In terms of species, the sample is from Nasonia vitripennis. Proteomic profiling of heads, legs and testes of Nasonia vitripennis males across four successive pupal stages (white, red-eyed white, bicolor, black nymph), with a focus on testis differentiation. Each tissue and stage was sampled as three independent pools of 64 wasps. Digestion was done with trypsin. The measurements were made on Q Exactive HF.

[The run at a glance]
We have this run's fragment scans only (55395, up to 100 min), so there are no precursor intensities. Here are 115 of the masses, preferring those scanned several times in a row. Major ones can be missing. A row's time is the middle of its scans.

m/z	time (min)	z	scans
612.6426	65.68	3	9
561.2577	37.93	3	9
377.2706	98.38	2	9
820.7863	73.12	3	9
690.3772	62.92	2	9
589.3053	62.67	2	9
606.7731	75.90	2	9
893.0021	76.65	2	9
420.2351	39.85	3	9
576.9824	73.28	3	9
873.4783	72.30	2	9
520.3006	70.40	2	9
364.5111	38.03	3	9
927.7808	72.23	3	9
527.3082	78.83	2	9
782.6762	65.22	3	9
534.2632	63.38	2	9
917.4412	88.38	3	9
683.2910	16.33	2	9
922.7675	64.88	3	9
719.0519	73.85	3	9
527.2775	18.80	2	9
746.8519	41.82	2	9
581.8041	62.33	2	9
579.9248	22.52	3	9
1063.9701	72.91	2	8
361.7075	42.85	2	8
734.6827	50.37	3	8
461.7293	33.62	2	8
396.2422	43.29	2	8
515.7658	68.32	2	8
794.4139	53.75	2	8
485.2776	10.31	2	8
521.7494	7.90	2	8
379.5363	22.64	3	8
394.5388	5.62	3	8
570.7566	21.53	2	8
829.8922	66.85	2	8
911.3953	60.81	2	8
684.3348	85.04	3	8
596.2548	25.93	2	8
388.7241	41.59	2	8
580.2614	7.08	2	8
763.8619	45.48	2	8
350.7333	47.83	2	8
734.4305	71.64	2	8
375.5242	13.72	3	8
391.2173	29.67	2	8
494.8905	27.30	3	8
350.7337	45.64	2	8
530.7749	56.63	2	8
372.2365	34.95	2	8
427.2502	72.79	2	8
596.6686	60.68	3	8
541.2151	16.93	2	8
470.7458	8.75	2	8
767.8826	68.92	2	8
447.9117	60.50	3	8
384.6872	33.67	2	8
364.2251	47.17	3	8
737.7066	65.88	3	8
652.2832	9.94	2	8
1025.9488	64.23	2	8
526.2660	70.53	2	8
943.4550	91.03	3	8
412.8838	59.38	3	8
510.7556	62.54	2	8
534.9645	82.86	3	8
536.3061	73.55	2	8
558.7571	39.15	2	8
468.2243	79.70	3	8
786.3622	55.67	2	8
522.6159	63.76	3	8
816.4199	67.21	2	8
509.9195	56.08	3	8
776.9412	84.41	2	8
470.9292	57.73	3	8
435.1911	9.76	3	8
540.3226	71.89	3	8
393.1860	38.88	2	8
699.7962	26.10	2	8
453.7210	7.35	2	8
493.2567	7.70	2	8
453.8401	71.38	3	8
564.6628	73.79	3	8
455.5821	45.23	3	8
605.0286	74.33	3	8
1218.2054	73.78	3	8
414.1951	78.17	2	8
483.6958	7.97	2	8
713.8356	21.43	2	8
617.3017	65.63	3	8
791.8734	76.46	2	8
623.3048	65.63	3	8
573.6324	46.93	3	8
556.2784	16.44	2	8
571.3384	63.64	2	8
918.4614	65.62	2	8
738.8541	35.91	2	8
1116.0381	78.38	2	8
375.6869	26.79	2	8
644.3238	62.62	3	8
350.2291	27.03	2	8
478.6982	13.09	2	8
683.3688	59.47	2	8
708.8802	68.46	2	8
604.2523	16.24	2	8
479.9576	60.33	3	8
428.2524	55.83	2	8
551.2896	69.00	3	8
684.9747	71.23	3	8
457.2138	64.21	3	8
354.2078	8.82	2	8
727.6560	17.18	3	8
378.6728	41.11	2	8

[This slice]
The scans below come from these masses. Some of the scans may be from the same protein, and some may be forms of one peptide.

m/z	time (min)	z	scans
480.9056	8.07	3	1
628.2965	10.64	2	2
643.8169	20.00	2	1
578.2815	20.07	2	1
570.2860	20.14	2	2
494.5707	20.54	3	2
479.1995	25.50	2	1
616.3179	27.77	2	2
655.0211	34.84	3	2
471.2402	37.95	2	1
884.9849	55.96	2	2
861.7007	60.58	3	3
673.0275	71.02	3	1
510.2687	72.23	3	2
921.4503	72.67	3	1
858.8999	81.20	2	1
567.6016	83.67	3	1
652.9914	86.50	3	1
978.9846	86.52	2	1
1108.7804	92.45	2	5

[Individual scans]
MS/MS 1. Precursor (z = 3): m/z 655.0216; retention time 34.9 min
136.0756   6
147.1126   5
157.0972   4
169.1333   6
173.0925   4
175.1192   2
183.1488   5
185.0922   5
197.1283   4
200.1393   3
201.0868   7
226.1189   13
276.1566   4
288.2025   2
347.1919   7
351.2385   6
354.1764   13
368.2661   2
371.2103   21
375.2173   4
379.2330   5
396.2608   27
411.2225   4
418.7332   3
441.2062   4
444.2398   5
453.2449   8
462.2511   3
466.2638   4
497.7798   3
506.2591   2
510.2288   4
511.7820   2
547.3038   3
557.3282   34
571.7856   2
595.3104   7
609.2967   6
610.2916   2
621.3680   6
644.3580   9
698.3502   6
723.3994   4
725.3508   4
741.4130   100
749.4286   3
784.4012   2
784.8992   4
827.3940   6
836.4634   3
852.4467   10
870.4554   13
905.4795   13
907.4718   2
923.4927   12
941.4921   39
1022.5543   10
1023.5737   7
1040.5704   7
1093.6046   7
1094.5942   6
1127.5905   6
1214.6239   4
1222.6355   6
Likeliest peptide: KAPVPQQSSVAEPSPLAEK [0.99]
Assigned peaks: 147.1126: y1 | 157.0972: int PS-CO | 169.1333: int PV-CO | 173.0925: int AE-CO | 185.0922: int PS | 197.1283: int PV | 200.1393: b2 | 201.0868: int AE | 226.1189: int PQ | 276.1566: y2 | 347.1919: y3 | 354.1764: int PQQ | 368.2661: a4 | 371.2103: y7++ | 375.2173: b7++ | 379.2330: b4-NH3 | 396.2608: b4 | 411.2225: int PLAE | 418.7332: b8++ | 441.2062: int PQQS | 453.2449: b9-H2O++ | 462.2511: b9++ | 466.2638: int PSPLA | 511.7820: b10++ | 547.3038: b11++ | 557.3282: y5 | 595.3104: int PSPLAE | 621.3680: b6 | 644.3580: y6 | 723.3994: y7-H2O | 741.4130: y7 | 749.4286: b7 | 784.4012: y15++ | 836.4634: b8 | 852.4467: y8-H2O | 870.4554: y8 | 905.4795: b9-H2O | 923.4927: b9 | 941.4921: y9 | 1022.5543: b10 | 1040.5704: y10 | 1093.6046: b11 | 1127.5905: y11 | 1214.6239: y12 | 1222.6355: b12

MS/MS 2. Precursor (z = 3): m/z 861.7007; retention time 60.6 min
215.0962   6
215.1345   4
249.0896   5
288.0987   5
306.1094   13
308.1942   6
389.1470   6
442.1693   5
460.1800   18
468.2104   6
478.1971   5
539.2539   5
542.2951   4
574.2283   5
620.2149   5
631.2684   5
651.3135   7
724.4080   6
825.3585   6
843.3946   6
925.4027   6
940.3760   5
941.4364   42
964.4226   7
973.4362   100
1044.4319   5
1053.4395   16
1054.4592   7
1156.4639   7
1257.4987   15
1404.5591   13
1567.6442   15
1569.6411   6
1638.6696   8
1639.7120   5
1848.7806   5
Likeliest peptide: TGM(ox)TAC(cam)PPLAYFTSEDGHYSM(ox)SK [0.99]
Assigned peaks: 249.0896: int M(ox)T | 288.0987: b3-H2O | 306.1094: b3 | 308.1942: int PPL | 389.1470: b4-H2O | 460.1800: b5-H2O | 468.2104: y4 | 478.1971: b5 | 542.2951: int PPLAY | 574.2283: b6-CH4SO | 620.2149: b6-H2O | 631.2684: y5 | 825.3585: y7 | 940.3760: y8 | 941.4364: y17-CH4SO++ | 964.4226: y17-H2O++ | 973.4362: y17++ | 1044.4319: y18-H2O++ | 1053.4395: y18++ | 1156.4639: y10 | 1257.4987: y11 | 1404.5591: y12 | 1567.6442: y13 | 1638.6696: y14 | 1848.7806: y16

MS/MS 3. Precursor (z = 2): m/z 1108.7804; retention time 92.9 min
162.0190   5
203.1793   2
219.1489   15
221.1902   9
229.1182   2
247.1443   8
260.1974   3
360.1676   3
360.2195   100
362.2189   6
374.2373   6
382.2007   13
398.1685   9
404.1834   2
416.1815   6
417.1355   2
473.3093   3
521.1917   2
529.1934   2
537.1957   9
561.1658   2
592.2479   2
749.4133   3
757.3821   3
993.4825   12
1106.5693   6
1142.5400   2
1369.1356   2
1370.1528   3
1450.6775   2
Likeliest peptide: unassigned

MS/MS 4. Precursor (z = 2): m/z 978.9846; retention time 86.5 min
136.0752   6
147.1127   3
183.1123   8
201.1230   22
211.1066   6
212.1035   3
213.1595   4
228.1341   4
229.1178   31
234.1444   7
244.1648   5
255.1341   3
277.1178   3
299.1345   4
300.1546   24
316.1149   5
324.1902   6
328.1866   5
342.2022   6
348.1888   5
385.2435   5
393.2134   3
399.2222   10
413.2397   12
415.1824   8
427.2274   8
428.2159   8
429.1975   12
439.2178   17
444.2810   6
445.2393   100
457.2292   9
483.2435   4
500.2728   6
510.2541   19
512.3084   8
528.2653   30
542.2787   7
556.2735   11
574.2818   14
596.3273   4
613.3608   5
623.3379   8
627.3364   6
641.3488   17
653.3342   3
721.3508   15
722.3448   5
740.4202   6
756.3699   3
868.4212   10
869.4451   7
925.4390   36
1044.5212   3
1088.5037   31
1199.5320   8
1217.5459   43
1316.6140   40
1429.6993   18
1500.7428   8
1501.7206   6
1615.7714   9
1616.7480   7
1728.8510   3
Likeliest peptide: EVLDALVEYGFFEPNSK [0.99]
Assigned peaks: 136.0752: Imm-Y | 147.1127: y1 | 201.1230: a2 | 211.1066: b2-H2O | 212.1035: int PN | 213.1595: int VL | 229.1178: b2 | 234.1444: y2 | 277.1178: int FE | 299.1345: int PNS | 300.1546: int LDA | 324.1902: b3-H2O | 328.1866: int VLD | 342.2022: b3 | 348.1888: y3 | 399.2222: int VLDA | 413.2397: int LDAL | 427.2274: y4-H2O | 428.2159: y4-NH3 | 439.2178: b4-H2O | 445.2393: y4 | 457.2292: b4 | 500.2728: a5 | 510.2541: b5-H2O | 528.2653: b5 | 556.2735: y5-H2O | 574.2818: y5 | 623.3379: b6-H2O | 641.3488: b6 | 721.3508: y6 | 740.4202: b7 | 868.4212: y7 | 925.4390: y8 | 1088.5037: y9 | 1199.5320: y10-H2O | 1217.5459: y10 | 1316.6140: y11 | 1429.6993: y12 | 1500.7428: y13 | 1615.7714: y14 | 1728.8510: y15

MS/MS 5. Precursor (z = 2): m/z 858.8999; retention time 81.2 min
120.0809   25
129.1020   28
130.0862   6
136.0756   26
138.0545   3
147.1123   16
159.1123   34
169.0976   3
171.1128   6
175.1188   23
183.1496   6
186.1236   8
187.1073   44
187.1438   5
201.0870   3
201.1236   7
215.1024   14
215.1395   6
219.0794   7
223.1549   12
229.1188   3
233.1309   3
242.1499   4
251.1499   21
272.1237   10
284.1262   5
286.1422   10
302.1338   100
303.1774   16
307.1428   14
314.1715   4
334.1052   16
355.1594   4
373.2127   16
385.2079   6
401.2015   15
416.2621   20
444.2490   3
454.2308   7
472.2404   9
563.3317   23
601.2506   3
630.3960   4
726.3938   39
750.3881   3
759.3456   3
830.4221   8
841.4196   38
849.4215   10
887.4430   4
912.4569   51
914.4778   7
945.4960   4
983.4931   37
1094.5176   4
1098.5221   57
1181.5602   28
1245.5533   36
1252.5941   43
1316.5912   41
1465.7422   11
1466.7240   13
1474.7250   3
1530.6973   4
Likeliest peptide: SVDVAM(ox)DAADYFLQR [0.99]
Assigned peaks: 120.0809: Imm-F | 136.0756: Imm-Y | 159.1123: a2 | 169.0976: b2-H2O | 171.1128: int VA | 175.1188: y1 | 187.1073: b2 | 215.1024: int VD | 219.0794: int AM(ox) | 242.1499: int LQ | 284.1262: b3-H2O | 286.1422: int DVA | 302.1338: b3 | 303.1774: y2 | 314.1715: int VDV | 334.1052: int AM(ox)D | 385.2079: int VDVA | 401.2015: b4 | 416.2621: y3 | 454.2308: b5-H2O | 472.2404: b5 | 563.3317: y4 | 726.3938: y5 | 841.4196: y6 | 912.4569: y7 | 983.4931: y8 | 1098.5221: y9 | 1181.5602: y10-CH4SO | 1245.5533: y10 | 1252.5941: y11-CH4SO | 1316.5912: y11 | 1530.6973: y13

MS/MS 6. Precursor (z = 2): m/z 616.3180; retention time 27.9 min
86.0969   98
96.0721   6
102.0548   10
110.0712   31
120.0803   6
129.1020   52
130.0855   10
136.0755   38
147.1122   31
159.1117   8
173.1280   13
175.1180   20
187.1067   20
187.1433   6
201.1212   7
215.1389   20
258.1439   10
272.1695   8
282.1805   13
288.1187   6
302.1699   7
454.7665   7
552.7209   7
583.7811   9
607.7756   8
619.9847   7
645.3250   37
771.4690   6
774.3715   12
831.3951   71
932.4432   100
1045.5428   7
Likeliest peptide: VSITGETSNAPR [0.99]
Assigned peaks: 86.0969: Imm-L/I | 102.0548: Imm-E | 159.1117: a2 | 173.1280: int SI-CO | 175.1180: y1 | 187.1067: b2 | 187.1433: int IT-CO | 201.1212: int SI | 215.1389: int IT | 272.1695: y2 | 282.1805: b3-H2O | 288.1187: int TGE | 302.1699: int SIT | 645.3250: y6 | 774.3715: y7 | 831.3951: y8 | 932.4432: y9 | 1045.5428: y10

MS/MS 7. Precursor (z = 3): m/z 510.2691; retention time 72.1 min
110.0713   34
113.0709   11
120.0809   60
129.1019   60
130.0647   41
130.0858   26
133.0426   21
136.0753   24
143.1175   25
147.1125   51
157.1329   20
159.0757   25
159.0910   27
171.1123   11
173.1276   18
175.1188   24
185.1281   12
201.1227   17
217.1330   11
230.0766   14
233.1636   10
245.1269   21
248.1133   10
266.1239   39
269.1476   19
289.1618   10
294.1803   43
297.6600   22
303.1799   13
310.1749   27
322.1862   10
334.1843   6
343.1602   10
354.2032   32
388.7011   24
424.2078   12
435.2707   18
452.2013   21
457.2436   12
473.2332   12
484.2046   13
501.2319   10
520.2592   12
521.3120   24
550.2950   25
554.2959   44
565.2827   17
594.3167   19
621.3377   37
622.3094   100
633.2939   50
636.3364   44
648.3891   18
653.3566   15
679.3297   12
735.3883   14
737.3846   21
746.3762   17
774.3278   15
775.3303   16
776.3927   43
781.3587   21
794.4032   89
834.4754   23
Likeliest peptide: GAHWLGLGTDNIFK [0.99]
Assigned peaks: 110.0713: Imm-H | 120.0809: Imm-F | 129.1019: y1-H2O | 130.0858: y1-NH3 | 143.1175: int LG-CO | 147.1125: y1 | 159.0757: int GT | 159.0910: Imm-W | 171.1123: int LG | 230.0766: int DN | 248.1133: b3-H2O | 266.1239: b3 | 294.1803: y2 | 343.1602: int DNI | 388.7011: y7-H2O++ | 424.2078: a4 | 452.2013: b4 | 521.3120: y4 | 565.2827: b5 | 594.3167: a6 | 622.3094: b6 | 636.3364: y5 | 735.3883: b7 | 737.3846: y6 | 776.3927: y7-H2O | 794.4032: y7

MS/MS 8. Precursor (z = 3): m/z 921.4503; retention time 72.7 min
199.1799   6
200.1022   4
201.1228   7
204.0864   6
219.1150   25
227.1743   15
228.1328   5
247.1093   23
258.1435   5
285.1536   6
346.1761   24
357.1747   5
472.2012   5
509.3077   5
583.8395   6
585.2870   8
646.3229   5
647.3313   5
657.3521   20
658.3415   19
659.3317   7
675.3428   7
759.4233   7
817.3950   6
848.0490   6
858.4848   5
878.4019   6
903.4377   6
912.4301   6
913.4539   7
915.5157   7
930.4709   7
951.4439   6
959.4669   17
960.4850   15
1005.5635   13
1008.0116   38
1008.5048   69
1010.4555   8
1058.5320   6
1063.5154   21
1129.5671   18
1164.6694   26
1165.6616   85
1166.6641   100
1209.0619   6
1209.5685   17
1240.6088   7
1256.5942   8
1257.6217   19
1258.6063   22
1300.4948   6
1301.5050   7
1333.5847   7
Likeliest peptide: M(ox)VVNC(cam)QPPPTKENMDFVIEQIEK [0.90]
Assigned peaks: 219.1150: a2 | 247.1093: b2 | 258.1435: y2-H2O | 346.1761: b3 | 759.4233: y6 | 858.4848: y7 | 959.4669: y16++ | 1005.5635: y8 | 1008.0116: y17++ | 1008.5048: y17++ isotope | 1063.5154: y18-NH3++ | 1209.0619: y20++ | 1209.5685: y20++ isotope | 1258.6063: y21++

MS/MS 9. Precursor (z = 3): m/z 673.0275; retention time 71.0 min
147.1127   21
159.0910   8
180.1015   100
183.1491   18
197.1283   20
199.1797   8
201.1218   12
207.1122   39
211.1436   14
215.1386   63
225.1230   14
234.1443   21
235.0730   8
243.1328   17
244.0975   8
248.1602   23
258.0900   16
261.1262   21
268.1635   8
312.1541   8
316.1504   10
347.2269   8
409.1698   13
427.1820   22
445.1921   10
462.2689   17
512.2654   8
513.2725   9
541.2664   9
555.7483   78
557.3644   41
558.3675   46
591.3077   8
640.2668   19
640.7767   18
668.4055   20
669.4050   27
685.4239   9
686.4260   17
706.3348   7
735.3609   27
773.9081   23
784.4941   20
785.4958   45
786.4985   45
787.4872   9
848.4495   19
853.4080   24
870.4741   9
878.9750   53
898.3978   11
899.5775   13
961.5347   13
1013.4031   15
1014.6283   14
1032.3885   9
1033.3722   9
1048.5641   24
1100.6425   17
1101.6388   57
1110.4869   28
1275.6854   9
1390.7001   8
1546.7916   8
Likeliest peptide: LM(ox)PLGVDNLSLISDETRK [0.99]
Assigned peaks: 147.1127: y1 | 197.1283: b2-CH4SO | 261.1262: b2 | 316.1504: y5-NH3++ | 735.3609: y6 | 773.9081: y14++ | 848.4495: y7 | 870.4741: y16-NH3++ | 878.9750: y16++ | 961.5347: y8 | 1048.5641: y9 | 1275.6854: y11 | 1390.7001: y12 | 1546.7916: y14

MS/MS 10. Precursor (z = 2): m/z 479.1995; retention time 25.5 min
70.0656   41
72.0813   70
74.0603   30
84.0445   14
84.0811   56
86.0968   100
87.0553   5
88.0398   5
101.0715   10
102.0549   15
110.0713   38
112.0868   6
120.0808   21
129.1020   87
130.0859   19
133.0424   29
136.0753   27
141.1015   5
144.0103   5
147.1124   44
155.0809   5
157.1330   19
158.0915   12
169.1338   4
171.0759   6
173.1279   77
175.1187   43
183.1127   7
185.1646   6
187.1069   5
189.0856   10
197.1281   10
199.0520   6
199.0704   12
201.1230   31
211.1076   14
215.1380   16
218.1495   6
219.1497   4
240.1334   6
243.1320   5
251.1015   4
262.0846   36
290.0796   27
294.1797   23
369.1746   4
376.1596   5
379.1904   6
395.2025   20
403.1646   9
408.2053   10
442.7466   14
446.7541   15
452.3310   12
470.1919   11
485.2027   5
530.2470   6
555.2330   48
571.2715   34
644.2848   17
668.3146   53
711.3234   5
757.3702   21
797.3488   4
Likeliest peptide: C(cam)ELC(cam)GYR [0.99]
Assigned peaks: 84.0445: Imm-E-H2O | 86.0968: Imm-L/I | 102.0549: Imm-E | 112.0868: Imm-R-NH3 | 133.0424: a1 | 136.0753: Imm-Y | 158.0915: y1-NH3 | 175.1187: y1 | 262.0846: a2 | 290.0796: b2 | 395.2025: y3 | 403.1646: b3 | 470.1919: prec-H2O++ | 555.2330: y4 | 668.3146: y5 | 797.3488: y6

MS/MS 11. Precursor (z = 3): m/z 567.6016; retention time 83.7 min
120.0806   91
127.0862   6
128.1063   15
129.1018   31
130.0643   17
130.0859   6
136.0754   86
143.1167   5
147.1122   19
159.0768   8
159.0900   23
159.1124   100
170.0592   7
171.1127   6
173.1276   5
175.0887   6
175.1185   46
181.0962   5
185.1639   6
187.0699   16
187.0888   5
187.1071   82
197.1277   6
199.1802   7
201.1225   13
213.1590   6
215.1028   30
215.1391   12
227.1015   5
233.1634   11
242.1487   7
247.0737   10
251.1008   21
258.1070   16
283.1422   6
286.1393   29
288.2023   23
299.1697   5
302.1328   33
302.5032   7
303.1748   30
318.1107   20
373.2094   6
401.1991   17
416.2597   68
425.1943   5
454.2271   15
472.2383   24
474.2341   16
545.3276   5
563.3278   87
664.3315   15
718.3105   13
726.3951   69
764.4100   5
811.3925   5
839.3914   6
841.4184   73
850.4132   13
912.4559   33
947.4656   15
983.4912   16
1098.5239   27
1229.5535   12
Against scan 5, the neutral mass is about 16.00 Da lighter. Recurring here: scan 5's y2, y3, y4, y5, y6, y7, y8 and y9. Moved by the same mass: that scan's y10 to 1229.5535.
Likeliest peptide: SVDVAMDAADYFLQR [0.99]
Assigned peaks: 120.0806: Imm-F | 136.0754: Imm-Y | 143.1167: int VA-CO | 159.0768: int DA-CO | 159.1124: a2 | 171.1127: int VA | 175.1185: y1 | 187.0699: int DA | 187.1071: b2 | 215.1028: int VD | 242.1487: int LQ | 247.0737: int MD | 258.1070: int DAA | 286.1393: int DVA | 302.1328: b3 | 303.1748: y2 | 318.1107: int AMD | 373.2094: a4 | 401.1991: b4 | 416.2597: y3 | 454.2271: b5-H2O | 472.2383: b5 | 563.3278: y4 | 718.3105: b7 | 726.3951: y5 | 841.4184: y6 | 912.4559: y7 | 983.4912: y8 | 1098.5239: y9 | 1229.5535: y10

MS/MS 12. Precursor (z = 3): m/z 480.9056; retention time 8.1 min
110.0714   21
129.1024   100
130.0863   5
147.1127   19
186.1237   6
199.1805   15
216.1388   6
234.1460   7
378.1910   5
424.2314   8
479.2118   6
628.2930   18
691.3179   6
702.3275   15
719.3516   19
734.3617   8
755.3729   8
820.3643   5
Likeliest peptide: GKNALHEANC(cam)AGAK [0.90]
Assigned peaks: 110.0714: Imm-H | 129.1024: y1-H2O | 130.0863: y1-NH3 | 147.1127: y1 | 186.1237: b2 | 479.2118: y9++ | 628.2930: y12++ | 691.3179: y7 | 820.3643: y8

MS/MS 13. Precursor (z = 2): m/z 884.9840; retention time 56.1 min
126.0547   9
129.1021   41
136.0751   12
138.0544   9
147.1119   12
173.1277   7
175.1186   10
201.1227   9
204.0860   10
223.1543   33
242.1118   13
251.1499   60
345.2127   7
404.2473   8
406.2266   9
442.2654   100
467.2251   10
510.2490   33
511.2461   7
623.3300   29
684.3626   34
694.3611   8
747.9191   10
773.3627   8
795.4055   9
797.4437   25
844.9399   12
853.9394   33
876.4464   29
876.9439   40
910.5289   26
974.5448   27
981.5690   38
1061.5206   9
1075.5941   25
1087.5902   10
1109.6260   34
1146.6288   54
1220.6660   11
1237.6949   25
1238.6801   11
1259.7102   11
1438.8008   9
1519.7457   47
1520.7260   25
Likeliest peptide: C(cam)IVHIATPSVTAISATK [0.90]
Assigned peaks: 129.1021: y1-H2O | 147.1119: y1 | 406.2266: y4 | 510.2490: b4 | 623.3300: b5 | 694.3611: b6 | 795.4055: b7 | 974.5448: y10 | 1075.5941: y11 | 1146.6288: y12 | 1259.7102: y13
Apparently also in the isolation window: STAASLQQALINQPPTK (2+, m/z 884.49): 345.2127: y3 | 442.2654: y4 | 684.3626: y6 | 797.4437: y7 | 910.5289: y8 | 981.5690: y9 | 1109.6260: y10

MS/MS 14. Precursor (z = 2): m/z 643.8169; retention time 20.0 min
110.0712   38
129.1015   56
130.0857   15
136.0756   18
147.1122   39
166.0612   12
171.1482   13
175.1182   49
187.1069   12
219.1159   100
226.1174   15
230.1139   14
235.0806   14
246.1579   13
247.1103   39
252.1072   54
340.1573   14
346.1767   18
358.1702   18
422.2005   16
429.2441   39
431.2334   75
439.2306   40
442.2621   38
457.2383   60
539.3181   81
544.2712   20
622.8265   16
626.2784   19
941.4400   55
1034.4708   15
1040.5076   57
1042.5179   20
Likeliest peptide: M(ox)VVNC(cam)QPPPTK [0.99]
Assigned peaks: 129.1015: y1-H2O | 130.0857: y1-NH3 | 147.1122: y1 | 219.1159: a2 | 226.1174: int QP | 247.1103: b2 | 346.1767: b3 | 442.2621: y4 | 539.3181: y5 | 941.4400: y8 | 1040.5076: y9

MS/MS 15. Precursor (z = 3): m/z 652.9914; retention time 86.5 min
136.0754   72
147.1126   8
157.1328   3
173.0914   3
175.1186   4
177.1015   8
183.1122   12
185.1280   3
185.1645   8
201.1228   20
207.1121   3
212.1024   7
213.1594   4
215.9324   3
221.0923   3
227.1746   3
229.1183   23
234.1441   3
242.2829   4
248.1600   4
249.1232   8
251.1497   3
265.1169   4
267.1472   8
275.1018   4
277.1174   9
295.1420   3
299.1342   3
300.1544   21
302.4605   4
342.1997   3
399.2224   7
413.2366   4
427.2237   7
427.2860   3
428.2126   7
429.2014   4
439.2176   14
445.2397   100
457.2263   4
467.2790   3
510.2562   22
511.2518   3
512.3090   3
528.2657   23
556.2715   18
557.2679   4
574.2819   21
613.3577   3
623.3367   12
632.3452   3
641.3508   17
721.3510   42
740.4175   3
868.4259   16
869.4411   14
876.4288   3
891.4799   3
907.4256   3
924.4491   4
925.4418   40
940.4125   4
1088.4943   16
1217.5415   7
Same neutral mass as scan 4, at another charge and at about the same time. Shared peaks include that scan's y2, y4, y5, y6, y7, y8, y9 and y10.
Likeliest peptide: EVLDALVEYGFFEPNSK [0.99]
Assigned peaks: 136.0754: Imm-Y | 147.1126: y1 | 157.1328: int AL-CO | 185.1280: int AL | 185.1645: int VL-CO | 201.1228: a2 | 212.1024: int PN | 213.1594: int VL | 221.0923: int YG | 229.1183: b2 | 234.1441: y2 | 249.1232: int FE-CO | 267.1472: int FF-CO | 277.1174: int FE | 295.1420: int FF | 299.1342: int PNS | 300.1544: int LDA | 342.1997: b3 | 399.2224: int VLDA | 413.2366: int LDAL | 427.2237: y4-H2O | 428.2126: y4-NH3 | 439.2176: b4-H2O | 445.2397: y4 | 457.2263: b4 | 510.2562: b5-H2O | 528.2657: b5 | 556.2715: y5-H2O | 574.2819: y5 | 613.3577: a6 | 623.3367: b6-H2O | 641.3508: b6 | 721.3510: y6 | 740.4175: b7 | 868.4259: y7 | 907.4256: y8-H2O | 925.4418: y8 | 1088.4943: y9 | 1217.5415: y10

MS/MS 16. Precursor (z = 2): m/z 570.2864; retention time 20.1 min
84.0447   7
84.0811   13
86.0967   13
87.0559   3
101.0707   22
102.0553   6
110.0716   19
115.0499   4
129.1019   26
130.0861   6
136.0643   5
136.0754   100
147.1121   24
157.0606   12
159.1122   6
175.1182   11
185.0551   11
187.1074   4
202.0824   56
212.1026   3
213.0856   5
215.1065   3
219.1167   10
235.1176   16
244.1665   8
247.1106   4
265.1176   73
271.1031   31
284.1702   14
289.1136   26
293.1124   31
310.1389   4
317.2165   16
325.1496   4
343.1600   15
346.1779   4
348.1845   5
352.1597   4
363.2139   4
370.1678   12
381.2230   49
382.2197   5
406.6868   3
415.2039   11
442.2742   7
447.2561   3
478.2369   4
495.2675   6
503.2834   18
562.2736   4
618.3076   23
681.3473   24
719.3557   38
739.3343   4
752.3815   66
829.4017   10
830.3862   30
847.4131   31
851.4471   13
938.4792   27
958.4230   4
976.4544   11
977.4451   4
Likeliest peptide: SNSVAWNPHK [0.90]
Assigned peaks: 84.0811: Imm-K-NH3 | 87.0559: Imm-N | 110.0716: Imm-H | 129.1019: y1-H2O | 130.0861: y1-NH3 | 147.1121: y1 | 185.0551: b2-NH3 | 202.0824: b2 | 271.1031: b3-H2O | 284.1702: y2 | 289.1136: b3 | 363.2139: y3-H2O | 370.1678: b4-H2O | 381.2230: y3 | 478.2369: y4-NH3 | 495.2675: y4 | 681.3473: y5 | 752.3815: y6 | 851.4471: y7 | 938.4792: y8

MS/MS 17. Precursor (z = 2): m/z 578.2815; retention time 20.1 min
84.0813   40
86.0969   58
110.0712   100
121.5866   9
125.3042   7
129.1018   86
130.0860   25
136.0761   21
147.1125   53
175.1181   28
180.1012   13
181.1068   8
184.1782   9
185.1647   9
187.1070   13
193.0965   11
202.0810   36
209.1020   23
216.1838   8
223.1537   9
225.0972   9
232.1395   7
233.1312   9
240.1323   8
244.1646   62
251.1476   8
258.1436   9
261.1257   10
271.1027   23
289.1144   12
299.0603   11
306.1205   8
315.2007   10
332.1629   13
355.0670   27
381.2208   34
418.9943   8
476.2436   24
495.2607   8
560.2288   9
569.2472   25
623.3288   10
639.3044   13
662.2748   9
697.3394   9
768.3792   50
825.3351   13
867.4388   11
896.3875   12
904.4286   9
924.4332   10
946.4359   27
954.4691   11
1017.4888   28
Relative to scan 16, the neutral mass is about 15.99 Da heavier. Recurring here: scan 16's b2, b3, y1, y3 and y4. Moved by the same mass: scan 16's y5 to 697.3394, y6 to 768.3792, y7 to 867.4388, y8 to 954.4691.
Likeliest peptide: SNSVAW(ox)NPHK [0.90]
Assigned peaks: 84.0813: Imm-K-NH3 | 110.0712: Imm-H | 129.1018: y1-H2O | 130.0860: y1-NH3 | 147.1125: y1 | 202.0810: b2 | 240.1323: int SVA-H2O | 258.1436: int SVA | 271.1027: b3-H2O | 289.1144: b3 | 381.2208: y3 | 495.2607: y4 | 697.3394: y5 | 768.3792: y6 | 867.4388: y7 | 954.4691: y8

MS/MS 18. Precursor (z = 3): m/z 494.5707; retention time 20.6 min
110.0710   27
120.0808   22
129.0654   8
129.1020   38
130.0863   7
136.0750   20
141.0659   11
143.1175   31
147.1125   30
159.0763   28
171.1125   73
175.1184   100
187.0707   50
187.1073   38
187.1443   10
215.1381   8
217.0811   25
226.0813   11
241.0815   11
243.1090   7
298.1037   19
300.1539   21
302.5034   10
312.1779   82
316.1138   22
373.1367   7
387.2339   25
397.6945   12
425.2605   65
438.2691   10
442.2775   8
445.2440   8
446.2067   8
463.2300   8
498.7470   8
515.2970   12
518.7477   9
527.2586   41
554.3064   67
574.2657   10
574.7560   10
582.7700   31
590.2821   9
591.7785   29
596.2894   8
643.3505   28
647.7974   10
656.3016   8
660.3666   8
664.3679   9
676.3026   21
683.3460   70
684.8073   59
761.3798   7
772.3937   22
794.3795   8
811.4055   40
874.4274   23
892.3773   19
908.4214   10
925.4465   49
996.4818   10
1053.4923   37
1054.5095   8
Likeliest peptide: LGEEGANQEEIHR [0.99]
Assigned peaks: 110.0710: Imm-H | 129.0654: int GA | 143.1175: a2 | 159.0763: int GE-CO | 171.1125: b2 | 175.1184: y1 | 187.0707: int GE | 243.1090: int NQ | 298.1037: int GEE-H2O | 300.1539: b3 | 312.1779: y2 | 316.1138: int GEE | 373.1367: int GEEG | 397.6945: y6-NH3++ | 425.2605: y3 | 463.2300: y7++ | 498.7470: y8++ | 518.7477: y9-NH3++ | 527.2586: y9++ | 554.3064: y4 | 582.7700: y10-H2O++ | 591.7785: y10++ | 656.3016: y11++ | 676.3026: y12-NH3++ | 683.3460: y5 | 684.8073: y12++ | 794.3795: y6-NH3 | 811.4055: y6 | 908.4214: y7-NH3 | 925.4465: y7 | 996.4818: y8 | 1053.4923: y9

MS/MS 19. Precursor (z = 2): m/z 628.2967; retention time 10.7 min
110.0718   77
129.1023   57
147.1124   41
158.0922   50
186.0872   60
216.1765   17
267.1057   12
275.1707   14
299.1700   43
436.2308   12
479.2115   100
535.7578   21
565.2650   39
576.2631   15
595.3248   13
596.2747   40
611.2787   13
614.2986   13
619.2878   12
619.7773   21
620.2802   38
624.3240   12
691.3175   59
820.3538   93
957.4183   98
Relative to scan 12, this peptide measures about 185.12 Da lighter. The peaks in common include scan 12's y1, y7, y8 and y9++.
Likeliest peptide: NALHEANC(cam)AGAK [0.99]
Assigned peaks: 110.0718: Imm-H | 129.1023: y1-H2O | 147.1124: y1 | 158.0922: a2 | 186.0872: b2 | 267.1057: int HE | 275.1707: y3 | 299.1700: b3 | 436.2308: b4 | 479.2115: y9++ | 535.7578: y10++ | 565.2650: b5 | 619.2878: prec-H2O++ | 619.7773: prec-NH3++ | 620.2802: y6 | 691.3175: y7 | 820.3538: y8 | 957.4183: y9

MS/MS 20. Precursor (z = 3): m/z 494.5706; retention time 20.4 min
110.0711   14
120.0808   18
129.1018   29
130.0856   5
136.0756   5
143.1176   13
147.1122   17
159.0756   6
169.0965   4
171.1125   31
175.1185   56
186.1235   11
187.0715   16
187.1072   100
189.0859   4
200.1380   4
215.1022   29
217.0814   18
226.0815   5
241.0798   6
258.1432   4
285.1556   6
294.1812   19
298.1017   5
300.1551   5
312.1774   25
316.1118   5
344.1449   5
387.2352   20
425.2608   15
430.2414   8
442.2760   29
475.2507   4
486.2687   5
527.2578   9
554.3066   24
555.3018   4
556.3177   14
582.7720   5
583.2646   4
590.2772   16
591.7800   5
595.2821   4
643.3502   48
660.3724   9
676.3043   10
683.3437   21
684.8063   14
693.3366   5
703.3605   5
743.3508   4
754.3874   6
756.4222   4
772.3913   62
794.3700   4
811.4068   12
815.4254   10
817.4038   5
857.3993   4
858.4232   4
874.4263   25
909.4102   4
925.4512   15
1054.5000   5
The same precursor as scan 18 and at about the same time. The peaks in common include scan 18's y3, y4, y5, y6, y7, y9++, y10++ and y12++.
Likeliest peptide: LGEEGANQEEIHR [0.99]
Assigned peaks: 110.0711: Imm-H | 143.1176: a2 | 171.1125: b2 | 175.1185: y1 | 298.1017: int GEE-H2O | 300.1551: b3 | 312.1774: y2 | 316.1118: int GEE | 425.2608: y3 | 527.2578: y9++ | 554.3066: y4 | 582.7720: y10-H2O++ | 583.2646: y10-NH3++ | 591.7800: y10++ | 676.3043: y12-NH3++ | 683.3437: y5 | 684.8063: y12++ | 794.3700: y6-NH3 | 811.4068: y6 | 925.4512: y7
Apparently also in the isolation window: DVESNPAVR (2+, m/z 493.75): 215.1022: b2 | 344.1449: b3 | 442.2760: y4 | 556.3177: y5 | 643.3502: y6 | 772.3913: y7

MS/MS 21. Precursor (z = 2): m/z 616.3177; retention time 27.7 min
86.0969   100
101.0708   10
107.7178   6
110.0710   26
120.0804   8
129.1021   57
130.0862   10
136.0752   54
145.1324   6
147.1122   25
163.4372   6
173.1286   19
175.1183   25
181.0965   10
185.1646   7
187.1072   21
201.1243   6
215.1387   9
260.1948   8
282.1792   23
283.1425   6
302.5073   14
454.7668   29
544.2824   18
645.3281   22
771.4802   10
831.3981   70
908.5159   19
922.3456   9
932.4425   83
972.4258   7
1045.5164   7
The same precursor as scan 6 and at about the same time. Recurring here: that scan's b2, y1, y6, y8 and y9.
Likeliest peptide: VSITGETSNAPR [0.99]
Assigned peaks: 86.0969: Imm-L/I | 173.1286: int SI-CO | 175.1183: y1 | 187.1072: b2 | 201.1243: int SI | 215.1387: int IT | 282.1792: b3-H2O | 544.2824: y5 | 645.3281: y6 | 831.3981: y8 | 932.4425: y9 | 1045.5164: y10

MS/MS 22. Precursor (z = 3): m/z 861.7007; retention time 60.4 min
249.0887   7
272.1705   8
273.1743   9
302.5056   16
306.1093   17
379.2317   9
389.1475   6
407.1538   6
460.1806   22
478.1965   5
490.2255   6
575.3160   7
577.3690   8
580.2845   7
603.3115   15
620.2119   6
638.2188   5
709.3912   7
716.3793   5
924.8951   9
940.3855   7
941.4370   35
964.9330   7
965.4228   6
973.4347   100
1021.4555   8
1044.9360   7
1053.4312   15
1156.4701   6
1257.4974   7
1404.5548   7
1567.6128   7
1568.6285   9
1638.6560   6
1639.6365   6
The same precursor as scan 2 and at about the same time. The peaks in common include scan 2's y8, y10, y11, y12, y13, y14, y17++ and y18++.
Likeliest peptide: TGM(ox)TAC(cam)PPLAYFTSEDGHYSM(ox)SK [0.99]
Assigned peaks: 249.0887: int M(ox)T | 306.1093: b3 | 379.2317: int PPLA | 389.1475: b4-H2O | 407.1538: b4 | 460.1806: b5-H2O | 478.1965: b5 | 620.2119: b6-H2O | 638.2188: b6 | 924.8951: y16++ | 940.3855: y8 | 964.9330: y17-NH3++ | 973.4347: y17++ | 1044.9360: y18-NH3++ | 1053.4312: y18++ | 1156.4701: y10 | 1257.4974: y11 | 1404.5548: y12 | 1567.6128: y13 | 1568.6285: y13 isotope | 1638.6560: y14

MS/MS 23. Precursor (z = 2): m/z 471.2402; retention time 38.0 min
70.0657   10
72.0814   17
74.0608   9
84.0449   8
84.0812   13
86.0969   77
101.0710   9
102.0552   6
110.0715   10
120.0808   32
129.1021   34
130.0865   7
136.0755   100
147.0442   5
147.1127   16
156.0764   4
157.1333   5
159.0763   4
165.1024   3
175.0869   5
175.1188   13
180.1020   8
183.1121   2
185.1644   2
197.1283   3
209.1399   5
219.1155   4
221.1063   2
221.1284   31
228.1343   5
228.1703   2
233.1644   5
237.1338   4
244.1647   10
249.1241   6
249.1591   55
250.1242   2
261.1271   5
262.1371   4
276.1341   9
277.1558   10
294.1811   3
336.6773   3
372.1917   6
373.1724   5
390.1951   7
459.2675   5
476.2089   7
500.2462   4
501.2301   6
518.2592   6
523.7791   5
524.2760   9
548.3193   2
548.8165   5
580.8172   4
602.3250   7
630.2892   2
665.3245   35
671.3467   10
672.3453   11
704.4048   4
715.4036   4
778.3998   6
Likeliest peptide: YLFQQDK [0.99]
Assigned peaks: 84.0449: Imm-Q-NH3 | 84.0812: Imm-K-NH3 | 86.0969: Imm-L/I | 101.0710: Imm-Q | 120.0808: Imm-F | 129.1021: y1-H2O | 130.0865: y1-NH3 | 136.0755: Imm-Y | 147.1127: y1 | 249.1591: a2 | 262.1371: y2 | 276.1341: int FQ | 277.1558: b2 | 372.1917: y3-H2O | 373.1724: y3-NH3 | 390.1951: y3 | 500.2462: y4-H2O | 501.2301: y4-NH3 | 518.2592: y4 | 665.3245: y5 | 778.3998: y6

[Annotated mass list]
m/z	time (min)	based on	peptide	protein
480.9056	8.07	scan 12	GKNALHEANC(cam)AGAK	Glutamate decarboxylase (A0A7M7G2G6)
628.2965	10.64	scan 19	NALHEANC(cam)AGAK	Glutamate decarboxylase (A0A7M7G2G6)
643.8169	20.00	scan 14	M(ox)VVNC(cam)QPPPTK	Glutamate decarboxylase (A0A7M7G2G6)
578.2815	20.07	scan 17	SNSVAW(ox)NPHK	Glutamate decarboxylase (A0A7M7G2G6)
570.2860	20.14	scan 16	SNSVAWNPHK	Glutamate decarboxylase (A0A7M7G2G6)
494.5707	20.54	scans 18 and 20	LGEEGANQEEIHR	Glutamate decarboxylase (A0A7M7G2G6)
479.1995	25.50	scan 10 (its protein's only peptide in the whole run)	C(cam)ELC(cam)GYR	E3 ubiquitin-protein ligase MARCHF6 (A0A7M7H9S5) (rests on one peptide)
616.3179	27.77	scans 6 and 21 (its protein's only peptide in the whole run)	VSITGETSNAPR	SUN domain-containing protein (A0A7M7TAT8) (rests on one peptide)
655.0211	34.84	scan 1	KAPVPQQSSVAEPSPLAEK	Class II aldolase/adducin N-terminal domain-containing protein (A0A7M7QTU0)
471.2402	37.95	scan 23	YLFQQDK	Glutamate decarboxylase (A0A7M7G2G6)
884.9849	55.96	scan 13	C(cam)IVHIATPSVTAISATK	Class II aldolase/adducin N-terminal domain-containing protein (A0A7M7QTU0)
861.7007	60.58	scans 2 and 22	TGM(ox)TAC(cam)PPLAYFTSEDGHYSM(ox)SK	Glutamate decarboxylase (A0A7M7G2G6)
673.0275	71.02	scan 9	LM(ox)PLGVDNLSLISDETRK	Class II aldolase/adducin N-terminal domain-containing protein (A0A7M7QTU0)
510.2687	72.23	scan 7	GAHWLGLGTDNIFK	Glutamate decarboxylase (A0A7M7G2G6)
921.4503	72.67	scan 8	M(ox)VVNC(cam)QPPPTKENMDFVIEQIEK	Glutamate decarboxylase (A0A7M7G2G6)
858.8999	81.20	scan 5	SVDVAM(ox)DAADYFLQR	Glutamate decarboxylase (A0A7M7G2G6)
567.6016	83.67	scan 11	SVDVAMDAADYFLQR	Glutamate decarboxylase (A0A7M7G2G6)
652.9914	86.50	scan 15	EVLDALVEYGFFEPNSK	Glutamate decarboxylase (A0A7M7G2G6)
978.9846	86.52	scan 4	EVLDALVEYGFFEPNSK	Glutamate decarboxylase (A0A7M7G2G6)
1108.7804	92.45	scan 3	unknown	-

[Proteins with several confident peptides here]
- Scans 1, 9 and 13: 3 peptides of Class II aldolase/adducin N-terminal domain-containing protein (A0A7M7QTU0). These scans cover residues 256-272, 352-369 and 377-395 of its 828 residues.
- Scans 2, 4, 5, 7, 8, 11, 12, 14, 15, 16, 17, 18, 19, 20, 22 and 23: 11 peptides of Glutamate decarboxylase (A0A7M7G2G6). These scans cover residues 57-73, 93-105, 210-246, 332-341, 356-376, 415-429 and 505-527 of its 534 residues.